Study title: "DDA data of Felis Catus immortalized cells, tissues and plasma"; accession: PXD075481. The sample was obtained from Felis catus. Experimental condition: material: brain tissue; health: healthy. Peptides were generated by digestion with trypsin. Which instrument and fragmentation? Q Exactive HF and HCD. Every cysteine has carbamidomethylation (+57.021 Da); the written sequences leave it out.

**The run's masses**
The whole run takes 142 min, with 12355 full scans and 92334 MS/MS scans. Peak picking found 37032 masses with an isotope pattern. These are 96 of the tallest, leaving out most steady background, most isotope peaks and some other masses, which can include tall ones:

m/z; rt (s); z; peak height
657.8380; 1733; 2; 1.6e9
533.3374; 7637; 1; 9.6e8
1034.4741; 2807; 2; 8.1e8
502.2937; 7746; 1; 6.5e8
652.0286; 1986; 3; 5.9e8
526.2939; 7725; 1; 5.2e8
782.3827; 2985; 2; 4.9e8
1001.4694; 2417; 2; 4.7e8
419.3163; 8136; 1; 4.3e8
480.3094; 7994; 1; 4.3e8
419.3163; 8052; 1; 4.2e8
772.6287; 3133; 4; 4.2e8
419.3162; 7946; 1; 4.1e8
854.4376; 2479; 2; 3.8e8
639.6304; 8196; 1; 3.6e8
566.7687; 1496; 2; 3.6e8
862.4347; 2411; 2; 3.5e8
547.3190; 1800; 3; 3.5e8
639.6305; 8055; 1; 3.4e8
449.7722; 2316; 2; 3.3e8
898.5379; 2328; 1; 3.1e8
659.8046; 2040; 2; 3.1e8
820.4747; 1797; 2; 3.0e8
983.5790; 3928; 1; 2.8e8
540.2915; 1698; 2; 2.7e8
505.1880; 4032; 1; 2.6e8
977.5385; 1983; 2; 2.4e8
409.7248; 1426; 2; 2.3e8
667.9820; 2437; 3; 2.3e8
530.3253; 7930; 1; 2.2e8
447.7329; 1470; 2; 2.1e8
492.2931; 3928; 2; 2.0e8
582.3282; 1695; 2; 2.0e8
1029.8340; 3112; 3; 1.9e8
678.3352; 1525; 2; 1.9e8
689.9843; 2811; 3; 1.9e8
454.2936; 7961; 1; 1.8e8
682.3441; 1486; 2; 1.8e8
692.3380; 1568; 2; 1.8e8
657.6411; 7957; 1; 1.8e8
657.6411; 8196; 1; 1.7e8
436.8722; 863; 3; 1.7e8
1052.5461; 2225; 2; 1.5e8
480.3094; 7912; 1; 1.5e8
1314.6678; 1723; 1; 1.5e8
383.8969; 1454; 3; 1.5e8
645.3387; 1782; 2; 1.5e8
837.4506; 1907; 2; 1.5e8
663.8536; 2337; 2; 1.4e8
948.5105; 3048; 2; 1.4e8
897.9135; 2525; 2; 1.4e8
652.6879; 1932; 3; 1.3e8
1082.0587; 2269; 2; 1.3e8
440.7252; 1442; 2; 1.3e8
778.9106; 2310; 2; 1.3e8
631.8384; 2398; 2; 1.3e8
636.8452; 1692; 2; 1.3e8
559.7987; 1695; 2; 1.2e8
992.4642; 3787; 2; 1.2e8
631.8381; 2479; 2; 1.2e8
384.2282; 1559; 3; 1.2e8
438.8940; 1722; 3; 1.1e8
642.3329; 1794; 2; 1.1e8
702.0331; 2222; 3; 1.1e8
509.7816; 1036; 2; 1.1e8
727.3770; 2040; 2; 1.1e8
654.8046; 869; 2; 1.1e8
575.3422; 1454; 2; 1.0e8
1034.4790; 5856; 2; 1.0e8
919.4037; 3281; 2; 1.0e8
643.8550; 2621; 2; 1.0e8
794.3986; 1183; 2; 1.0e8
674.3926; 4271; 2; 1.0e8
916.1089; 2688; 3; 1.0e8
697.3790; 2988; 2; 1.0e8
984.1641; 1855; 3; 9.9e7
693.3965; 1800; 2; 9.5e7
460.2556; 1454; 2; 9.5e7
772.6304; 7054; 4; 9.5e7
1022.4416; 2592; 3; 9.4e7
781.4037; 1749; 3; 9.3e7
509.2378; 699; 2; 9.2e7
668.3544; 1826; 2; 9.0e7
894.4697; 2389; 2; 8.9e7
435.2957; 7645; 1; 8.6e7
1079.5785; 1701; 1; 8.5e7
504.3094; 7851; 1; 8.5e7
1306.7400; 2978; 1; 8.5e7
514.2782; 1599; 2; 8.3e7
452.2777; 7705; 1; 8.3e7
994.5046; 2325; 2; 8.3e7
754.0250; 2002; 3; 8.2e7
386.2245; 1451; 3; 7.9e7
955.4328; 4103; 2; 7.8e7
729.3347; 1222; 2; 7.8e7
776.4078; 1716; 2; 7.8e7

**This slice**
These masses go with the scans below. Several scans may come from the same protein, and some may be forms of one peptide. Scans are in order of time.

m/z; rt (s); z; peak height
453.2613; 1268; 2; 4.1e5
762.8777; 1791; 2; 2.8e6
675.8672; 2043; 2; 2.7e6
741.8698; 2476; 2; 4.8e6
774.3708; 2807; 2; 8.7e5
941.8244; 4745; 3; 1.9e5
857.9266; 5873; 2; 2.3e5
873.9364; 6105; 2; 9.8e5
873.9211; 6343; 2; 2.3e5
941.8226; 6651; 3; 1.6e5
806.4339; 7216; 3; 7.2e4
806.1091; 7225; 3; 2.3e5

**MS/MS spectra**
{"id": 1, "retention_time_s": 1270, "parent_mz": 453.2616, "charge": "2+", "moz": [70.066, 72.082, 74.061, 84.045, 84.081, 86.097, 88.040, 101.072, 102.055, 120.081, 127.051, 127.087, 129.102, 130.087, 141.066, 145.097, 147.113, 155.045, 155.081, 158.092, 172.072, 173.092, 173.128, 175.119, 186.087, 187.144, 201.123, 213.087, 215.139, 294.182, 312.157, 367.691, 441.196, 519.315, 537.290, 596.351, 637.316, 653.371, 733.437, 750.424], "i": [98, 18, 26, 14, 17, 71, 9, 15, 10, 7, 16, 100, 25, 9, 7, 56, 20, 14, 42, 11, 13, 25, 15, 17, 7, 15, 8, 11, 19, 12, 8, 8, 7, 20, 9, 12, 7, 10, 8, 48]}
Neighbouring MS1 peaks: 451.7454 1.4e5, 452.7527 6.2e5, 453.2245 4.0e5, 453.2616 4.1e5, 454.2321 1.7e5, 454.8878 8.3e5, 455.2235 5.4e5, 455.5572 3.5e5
Best candidate: TATITGTLK
Chance of being right: 90%
Protein: Adhesion G protein-coupled receptor B1 (ADGRB1, A0ABI7VTT7)
What each peak is:
147.113 → y1
519.315 → y5
733.437 → y7
173.092 → b2
129.102 → y1-H2O
130.087 → y1-NH3
201.123 → y4-NH3^2+
155.081 → b2-H2O
74.061 → a1
145.097 → a2
84.081 → imm. K-NH3
86.097 → imm. L/I

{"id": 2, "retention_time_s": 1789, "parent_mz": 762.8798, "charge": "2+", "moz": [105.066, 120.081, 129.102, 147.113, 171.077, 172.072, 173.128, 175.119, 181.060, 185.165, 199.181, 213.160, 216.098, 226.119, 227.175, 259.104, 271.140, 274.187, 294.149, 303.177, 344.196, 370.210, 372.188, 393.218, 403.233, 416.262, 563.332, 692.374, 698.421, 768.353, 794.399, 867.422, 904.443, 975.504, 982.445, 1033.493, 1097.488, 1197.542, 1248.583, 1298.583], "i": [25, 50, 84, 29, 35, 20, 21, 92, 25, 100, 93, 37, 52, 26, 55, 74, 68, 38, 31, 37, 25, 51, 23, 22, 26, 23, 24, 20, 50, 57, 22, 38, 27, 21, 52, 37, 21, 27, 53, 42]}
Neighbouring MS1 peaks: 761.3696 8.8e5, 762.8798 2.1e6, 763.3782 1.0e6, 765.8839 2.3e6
Best candidate: LLTSQDVSYDEVR
Chance of being right: 99%
Protein: Spectrin beta chain (SPTB, A0ABI8ABE0)
What each peak is:
175.119 → y1
274.187 → y2
403.233 → y3
768.353 → y6
867.422 → y7
982.445 → y8
1197.542 → y10
1298.583 → y11
227.175 → b2
199.181 → a2

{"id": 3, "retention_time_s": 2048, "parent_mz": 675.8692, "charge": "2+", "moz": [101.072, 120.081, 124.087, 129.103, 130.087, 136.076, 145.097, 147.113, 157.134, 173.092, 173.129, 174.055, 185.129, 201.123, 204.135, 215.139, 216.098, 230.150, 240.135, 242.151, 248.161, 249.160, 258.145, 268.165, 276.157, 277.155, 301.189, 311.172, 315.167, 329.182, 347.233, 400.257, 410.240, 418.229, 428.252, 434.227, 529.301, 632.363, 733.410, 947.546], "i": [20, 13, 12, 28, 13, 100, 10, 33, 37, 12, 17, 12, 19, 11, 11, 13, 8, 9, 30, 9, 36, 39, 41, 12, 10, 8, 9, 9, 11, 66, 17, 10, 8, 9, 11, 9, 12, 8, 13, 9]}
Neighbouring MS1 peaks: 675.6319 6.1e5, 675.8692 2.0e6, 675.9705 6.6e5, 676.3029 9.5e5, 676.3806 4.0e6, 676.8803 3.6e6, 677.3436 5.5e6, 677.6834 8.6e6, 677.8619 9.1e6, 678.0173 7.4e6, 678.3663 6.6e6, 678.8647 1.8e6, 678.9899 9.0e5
Best candidate: AITAATLQFTEGK
Chance of being right: 99%
Protein: Spectrin beta chain (SPTB, A0ABI8ABE0)
What each peak is:
147.113 → y1
204.135 → y2
434.227 → y4
185.129 → b2
428.252 → b5
529.301 → b6
129.103 → y1-H2O
130.087 → y1-NH3
315.167 → y3-H2O
268.165 → b3-H2O
410.240 → b5-H2O
157.134 → a2
400.257 → a5
101.072 → imm. Q
120.081 → imm. F

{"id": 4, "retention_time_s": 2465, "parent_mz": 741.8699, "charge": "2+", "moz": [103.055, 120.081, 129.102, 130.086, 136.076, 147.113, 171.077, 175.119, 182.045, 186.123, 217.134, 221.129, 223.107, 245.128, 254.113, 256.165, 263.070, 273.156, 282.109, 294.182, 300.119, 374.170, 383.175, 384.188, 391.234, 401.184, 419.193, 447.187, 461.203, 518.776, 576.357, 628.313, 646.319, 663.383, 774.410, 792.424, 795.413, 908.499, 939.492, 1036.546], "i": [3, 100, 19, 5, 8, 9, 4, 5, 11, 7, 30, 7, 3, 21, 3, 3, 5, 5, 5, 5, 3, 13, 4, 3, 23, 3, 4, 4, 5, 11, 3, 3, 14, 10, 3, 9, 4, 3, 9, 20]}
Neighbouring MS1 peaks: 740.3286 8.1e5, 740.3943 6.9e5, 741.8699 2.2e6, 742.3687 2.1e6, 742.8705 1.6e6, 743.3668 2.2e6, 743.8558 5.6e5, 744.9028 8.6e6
Best candidate: [Gln->pyro-Glu]-QSTFPFESGKPFK
Chance of being right: 99%
Protein: Galectin (LGALS3, A0ABI7Z349)
What each peak is:
147.113 → y1
294.182 → y2
391.234 → y3
663.383 → y6
792.424 → y7
939.492 → y8
1036.546 → y9
518.776 → y9^2+
300.119 → b3
447.187 → b4
129.102 → y1-H2O
130.086 → y1-NH3
774.410 → y7-H2O
182.045 → b2-NH3
282.109 → b3-H2O
171.077 → a2
419.193 → a4
186.123 → int. GK
217.134 → int. FP-CO
245.128 → int. FP
273.156 → int. SGK
374.170 → int. PFE
461.203 → int. PFES
646.319 → int. PFESGK
120.081 → imm. F

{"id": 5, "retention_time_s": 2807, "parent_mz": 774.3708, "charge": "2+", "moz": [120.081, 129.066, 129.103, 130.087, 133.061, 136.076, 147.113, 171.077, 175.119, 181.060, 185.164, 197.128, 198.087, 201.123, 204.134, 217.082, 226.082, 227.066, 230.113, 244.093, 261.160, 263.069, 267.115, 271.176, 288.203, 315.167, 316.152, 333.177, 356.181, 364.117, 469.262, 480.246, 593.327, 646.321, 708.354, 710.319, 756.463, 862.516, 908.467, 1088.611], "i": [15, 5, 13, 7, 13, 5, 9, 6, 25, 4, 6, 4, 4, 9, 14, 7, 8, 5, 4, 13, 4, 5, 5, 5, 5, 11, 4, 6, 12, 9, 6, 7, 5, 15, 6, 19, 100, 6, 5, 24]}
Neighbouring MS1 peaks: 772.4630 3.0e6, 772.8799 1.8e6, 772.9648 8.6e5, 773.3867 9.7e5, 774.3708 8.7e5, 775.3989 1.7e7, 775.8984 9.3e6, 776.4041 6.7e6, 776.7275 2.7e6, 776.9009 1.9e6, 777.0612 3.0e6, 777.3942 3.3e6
Best candidate: DQTDPEYLLLGQR
Chance of being right: 90%
Protein: Spectrin beta chain (SPTB, A0ABI8ABE0)
What each peak is:
175.119 → y1
862.516 → y7
1088.611 → y9
244.093 → b2
593.327 → y10-H2O^2+
708.354 → y12-NH3^2+
226.082 → b2-H2O
227.066 → b2-NH3
136.076 → imm. Y
Likely interfering peptide: TDM[Oxidation]FQTVDLFEGK, 2+, precursor 773.86. Ions: y1 147.113, y2 204.134, b2 217.082, y3 333.177, b3 364.117, y4 480.246, y8 908.467

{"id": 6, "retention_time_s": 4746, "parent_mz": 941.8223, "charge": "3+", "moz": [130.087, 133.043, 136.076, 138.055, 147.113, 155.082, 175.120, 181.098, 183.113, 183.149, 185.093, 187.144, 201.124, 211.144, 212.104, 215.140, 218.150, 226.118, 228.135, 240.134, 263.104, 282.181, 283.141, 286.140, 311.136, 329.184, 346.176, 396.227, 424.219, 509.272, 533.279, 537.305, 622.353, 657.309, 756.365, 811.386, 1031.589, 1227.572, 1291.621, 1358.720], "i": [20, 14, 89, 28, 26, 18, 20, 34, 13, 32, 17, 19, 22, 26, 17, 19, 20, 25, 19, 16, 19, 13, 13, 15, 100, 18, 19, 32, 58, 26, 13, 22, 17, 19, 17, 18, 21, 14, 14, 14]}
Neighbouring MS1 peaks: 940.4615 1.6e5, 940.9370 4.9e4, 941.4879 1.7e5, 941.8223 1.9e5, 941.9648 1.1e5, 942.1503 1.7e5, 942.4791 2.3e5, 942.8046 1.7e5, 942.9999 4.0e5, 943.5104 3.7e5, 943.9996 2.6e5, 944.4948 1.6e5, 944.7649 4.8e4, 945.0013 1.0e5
Best candidate: NPNAM[Oxidation]LVNLEDPLASTYQDVLYQAK
Chance of being right: 90%
Protein: IQ motif containing GTPase activating protein 1 (IQGAP1, A0ABI7Y4J9)
What each peak is:
147.113 → y1
218.150 → y2
509.272 → y4
622.353 → y5
212.104 → b2
657.309 → b6
756.365 → b7
1227.572 → b11
130.087 → y1-NH3
201.124 → y2-NH3
329.184 → y3-NH3
282.181 → int. PLA
283.141 → int. PNA
136.076 → imm. Y

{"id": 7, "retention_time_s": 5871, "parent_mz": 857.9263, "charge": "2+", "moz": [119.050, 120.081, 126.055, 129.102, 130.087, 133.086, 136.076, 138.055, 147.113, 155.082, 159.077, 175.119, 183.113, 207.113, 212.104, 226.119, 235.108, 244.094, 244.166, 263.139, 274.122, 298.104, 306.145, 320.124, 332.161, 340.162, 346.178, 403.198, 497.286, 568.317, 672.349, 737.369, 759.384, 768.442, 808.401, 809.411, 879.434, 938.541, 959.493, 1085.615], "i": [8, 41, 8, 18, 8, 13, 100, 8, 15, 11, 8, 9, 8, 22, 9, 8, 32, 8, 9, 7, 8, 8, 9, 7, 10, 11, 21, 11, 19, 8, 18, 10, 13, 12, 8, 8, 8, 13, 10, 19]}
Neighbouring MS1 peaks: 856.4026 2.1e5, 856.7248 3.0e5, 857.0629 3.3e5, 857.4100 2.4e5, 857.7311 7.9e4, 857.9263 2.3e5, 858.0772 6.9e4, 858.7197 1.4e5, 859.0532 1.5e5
Best candidate: YAASSYLSLSPNQWK
Chance of being right: 90%
Protein: Ig-like domain-containing protein (A0ABI7XQU7)
What each peak is:
147.113 → y1
672.349 → y5
759.384 → y6
959.493 → y8
235.108 → b2
306.145 → b3
129.102 → y1-H2O
130.087 → y1-NH3
207.113 → a2
340.162 → int. PNQ
136.076 → imm. Y

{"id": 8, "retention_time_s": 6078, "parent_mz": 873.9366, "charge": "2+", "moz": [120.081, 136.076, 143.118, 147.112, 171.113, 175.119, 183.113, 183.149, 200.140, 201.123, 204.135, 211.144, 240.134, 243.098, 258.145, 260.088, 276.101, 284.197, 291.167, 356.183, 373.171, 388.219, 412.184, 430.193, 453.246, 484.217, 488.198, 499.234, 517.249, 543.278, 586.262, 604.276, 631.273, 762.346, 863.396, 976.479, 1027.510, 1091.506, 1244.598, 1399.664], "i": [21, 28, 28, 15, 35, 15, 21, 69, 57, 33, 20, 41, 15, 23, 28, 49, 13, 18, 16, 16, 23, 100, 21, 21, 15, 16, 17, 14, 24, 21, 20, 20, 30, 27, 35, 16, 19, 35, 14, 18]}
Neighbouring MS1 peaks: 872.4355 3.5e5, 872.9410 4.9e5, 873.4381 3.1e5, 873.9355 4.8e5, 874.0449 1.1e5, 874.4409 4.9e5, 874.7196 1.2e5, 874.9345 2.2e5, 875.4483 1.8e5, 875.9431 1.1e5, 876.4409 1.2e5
Best candidate: LGISGDIDLTSASHTM[Oxidation]I
Chance of being right: 99%
Protein: Galectin (LGALS3, A0ABI7Z349)
What each peak is:
517.249 → y4
604.276 → y5
762.346 → y7
863.396 → y8
976.479 → y9
1091.506 → y10
171.113 → b2
284.197 → b3
543.278 → b6
453.246 → y4-CH4SO
499.234 → y4-H2O
586.262 → y5-H2O
1027.510 → y10-CH4SO
1399.664 → y14-CH4SO
143.118 → a2
240.134 → int. GIS-H2O
258.145 → int. GIS
260.088 → int. SGD
373.171 → int. ISGD

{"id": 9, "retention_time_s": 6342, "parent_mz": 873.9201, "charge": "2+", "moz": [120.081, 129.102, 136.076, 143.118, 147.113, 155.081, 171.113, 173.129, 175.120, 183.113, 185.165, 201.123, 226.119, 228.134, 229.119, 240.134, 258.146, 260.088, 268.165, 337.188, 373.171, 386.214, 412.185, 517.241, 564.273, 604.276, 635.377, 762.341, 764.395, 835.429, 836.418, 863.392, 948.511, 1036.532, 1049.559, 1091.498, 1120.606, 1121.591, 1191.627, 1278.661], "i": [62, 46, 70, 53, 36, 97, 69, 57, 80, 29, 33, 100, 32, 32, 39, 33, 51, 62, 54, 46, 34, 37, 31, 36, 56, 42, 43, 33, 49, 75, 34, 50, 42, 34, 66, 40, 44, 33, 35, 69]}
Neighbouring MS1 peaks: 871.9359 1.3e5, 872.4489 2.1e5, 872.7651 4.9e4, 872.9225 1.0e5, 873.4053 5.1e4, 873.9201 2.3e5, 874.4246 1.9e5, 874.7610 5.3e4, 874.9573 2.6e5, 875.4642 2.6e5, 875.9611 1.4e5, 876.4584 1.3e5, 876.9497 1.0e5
The same precursor as scan 8, but 4 min later. The peaks in common include scan 8's b2, y4, y5, y7, y8 and y10.
Best candidate: LGISGDIDLTSASHTM[Oxidation]I
Chance of being right: 90%
Protein: Galectin (LGALS3, A0ABI7Z349)
What each peak is:
517.241 → y4
604.276 → y5
762.341 → y7
863.392 → y8
1091.498 → y10
171.113 → b2
143.118 → a2

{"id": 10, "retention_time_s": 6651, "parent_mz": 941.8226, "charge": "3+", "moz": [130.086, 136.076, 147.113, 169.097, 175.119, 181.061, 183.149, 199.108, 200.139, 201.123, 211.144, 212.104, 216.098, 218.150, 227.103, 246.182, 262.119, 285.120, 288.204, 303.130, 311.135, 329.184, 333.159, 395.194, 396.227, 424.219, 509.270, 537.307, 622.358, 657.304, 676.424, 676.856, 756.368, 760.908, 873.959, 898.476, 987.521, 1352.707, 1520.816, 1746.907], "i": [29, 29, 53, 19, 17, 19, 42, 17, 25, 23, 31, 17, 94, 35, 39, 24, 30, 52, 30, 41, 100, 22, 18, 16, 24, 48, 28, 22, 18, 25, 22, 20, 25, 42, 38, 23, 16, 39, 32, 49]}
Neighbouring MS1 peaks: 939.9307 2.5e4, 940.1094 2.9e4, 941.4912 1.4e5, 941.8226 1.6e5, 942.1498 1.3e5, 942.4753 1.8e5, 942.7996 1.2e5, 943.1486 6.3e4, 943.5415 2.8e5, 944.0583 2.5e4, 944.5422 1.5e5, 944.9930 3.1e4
The same precursor as scan 6, but 32 min later. Shared peaks include scan 6's b2, b6, b7, y1, y2, y4 and y5.
Best candidate: NPNAM[Oxidation]LVNLEDPLASTYQDVLYQAK
Chance of being right: 90%
Protein: IQ motif containing GTPase activating protein 1 (IQGAP1, A0ABI7Y4J9)
What each peak is:
147.113 → y1
218.150 → y2
509.270 → y4
622.358 → y5
212.104 → b2
657.304 → b6
756.368 → b7
130.086 → y1-NH3
200.139 → y2-H2O
201.123 → y2-NH3
329.184 → y3-NH3
136.076 → imm. Y

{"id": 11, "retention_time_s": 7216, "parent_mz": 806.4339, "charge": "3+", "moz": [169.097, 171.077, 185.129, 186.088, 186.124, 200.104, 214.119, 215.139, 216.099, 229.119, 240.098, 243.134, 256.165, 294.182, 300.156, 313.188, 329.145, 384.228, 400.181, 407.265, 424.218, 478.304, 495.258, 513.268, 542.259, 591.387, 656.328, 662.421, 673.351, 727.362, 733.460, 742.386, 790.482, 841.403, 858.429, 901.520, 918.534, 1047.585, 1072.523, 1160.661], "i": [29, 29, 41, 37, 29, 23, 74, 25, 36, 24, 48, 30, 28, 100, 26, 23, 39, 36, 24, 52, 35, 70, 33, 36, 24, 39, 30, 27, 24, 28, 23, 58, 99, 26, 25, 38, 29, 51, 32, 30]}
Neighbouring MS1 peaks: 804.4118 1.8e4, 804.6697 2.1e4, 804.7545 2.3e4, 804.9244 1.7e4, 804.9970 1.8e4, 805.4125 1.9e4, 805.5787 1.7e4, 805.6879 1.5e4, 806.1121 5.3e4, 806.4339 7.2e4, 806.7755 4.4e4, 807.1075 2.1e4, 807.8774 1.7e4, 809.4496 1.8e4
Best candidate: VNTSSALANVDLALEQGAALALFK with an M+1 precursor
Chance of being right: 98%
Protein: IQ motif containing GTPase activating protein 1 (IQGAP1, A0ABI7Y4J9)
What each peak is:
294.182 → y2
407.265 → y3
478.304 → y4
591.387 → y5
662.421 → y6
733.460 → y7
790.482 → y8
918.534 → y9
1047.585 → y10
1160.661 → y11
214.119 → b2
673.351 → b7
858.429 → b9
1072.523 → b11
901.520 → y9-NH3
542.259 → b6-H2O
656.328 → b7-NH3
727.362 → b8-NH3
841.403 → b9-NH3
186.124 → a2
185.129 → int. AL
186.088 → int. AN
200.104 → int. GAA
215.139 → int. LE-CO
216.099 → int. NT
229.119 → int. DL
243.134 → int. LE
256.165 → int. ALA
300.156 → int. DLA
313.188 → int. GAAL
329.145 → int. NVD
400.181 → int. ANVD

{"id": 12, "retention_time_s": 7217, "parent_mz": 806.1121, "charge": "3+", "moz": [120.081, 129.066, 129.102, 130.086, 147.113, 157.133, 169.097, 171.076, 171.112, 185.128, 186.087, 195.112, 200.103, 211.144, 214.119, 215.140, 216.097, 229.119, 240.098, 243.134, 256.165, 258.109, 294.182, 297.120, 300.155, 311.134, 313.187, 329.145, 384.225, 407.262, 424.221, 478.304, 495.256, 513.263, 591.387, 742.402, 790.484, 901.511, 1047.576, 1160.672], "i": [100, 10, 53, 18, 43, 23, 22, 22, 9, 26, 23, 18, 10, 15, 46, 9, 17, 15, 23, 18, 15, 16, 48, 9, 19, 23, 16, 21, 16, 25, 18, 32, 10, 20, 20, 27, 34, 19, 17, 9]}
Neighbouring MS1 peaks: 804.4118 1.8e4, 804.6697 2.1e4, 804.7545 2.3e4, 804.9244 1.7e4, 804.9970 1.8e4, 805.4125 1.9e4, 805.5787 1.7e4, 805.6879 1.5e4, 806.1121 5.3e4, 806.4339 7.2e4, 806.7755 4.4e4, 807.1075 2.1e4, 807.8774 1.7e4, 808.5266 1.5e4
Best candidate: VNTSSALANVDLALEQGAALALFK
Chance of being right: 90%
Protein: IQ motif containing GTPase activating protein 1 (IQGAP1, A0ABI7Y4J9)
What each peak is:
147.113 → y1
294.182 → y2
407.262 → y3
478.304 → y4
591.387 → y5
790.484 → y8
1047.576 → y10
1160.672 → y11
214.119 → b2
129.102 → y1-H2O
130.086 → y1-NH3
901.511 → y9-NH3
129.066 → int. GA
157.133 → int. AL-CO
185.128 → int. AL
186.087 → int. AN
200.103 → int. GAA
215.140 → int. LE-CO
216.097 → int. NT
229.119 → int. DL
240.098 → int. EQ-H2O
243.134 → int. LE
256.165 → int. ALA
258.109 → int. EQ
300.155 → int. DLA
313.187 → int. GAAL
329.145 → int. NVD
120.081 → imm. F

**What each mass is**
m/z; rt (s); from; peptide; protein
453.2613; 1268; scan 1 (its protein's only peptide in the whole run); TATITGTLK; ADGRB1 (rests on one peptide)
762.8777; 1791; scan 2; LLTSQDVSYDEVR; SPTB
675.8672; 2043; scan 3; AITAATLQFTEGK; SPTB
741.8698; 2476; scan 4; [Gln->pyro-Glu]-QSTFPFESGKPFK; LGALS3
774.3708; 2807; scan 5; DQTDPEYLLLGQR; SPTB
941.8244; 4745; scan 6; NPNAM[Oxidation]LVNLEDPLASTYQDVLYQAK; IQGAP1
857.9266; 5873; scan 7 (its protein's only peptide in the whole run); YAASSYLSLSPNQWK; Ig-like domain-containing protein (A0ABI7XQU7) (rests on one peptide)
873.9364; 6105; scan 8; LGISGDIDLTSASHTM[Oxidation]I; LGALS3
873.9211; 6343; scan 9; LGISGDIDLTSASHTM[Oxidation]I; LGALS3
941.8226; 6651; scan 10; NPNAM[Oxidation]LVNLEDPLASTYQDVLYQAK; IQGAP1
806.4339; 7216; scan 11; VNTSSALANVDLALEQGAALALFK with an M+1 precursor; IQGAP1
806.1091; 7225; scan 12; VNTSSALANVDLALEQGAALALFK; IQGAP1

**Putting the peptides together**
- Scans 2, 3 and 5: 3 peptides of Spectrin beta chain (SPTB, A0ABI8ABE0). These scans cover residues 586-598, 1130-1142 and 1294-1306 of its 2326 residues.
- Scans 4, 8 and 9: 2 peptides of Galectin (LGALS3, A0ABI7Z349). These scans cover residues 227-239 and 274-290 of its 290 residues.
- Scans 6, 10, 11 and 12: 2 peptides of IQ motif containing GTPase activating protein 1 (IQGAP1, A0ABI7Y4J9). These scans cover residues 242-266 and 303-326 of its 1657 residues.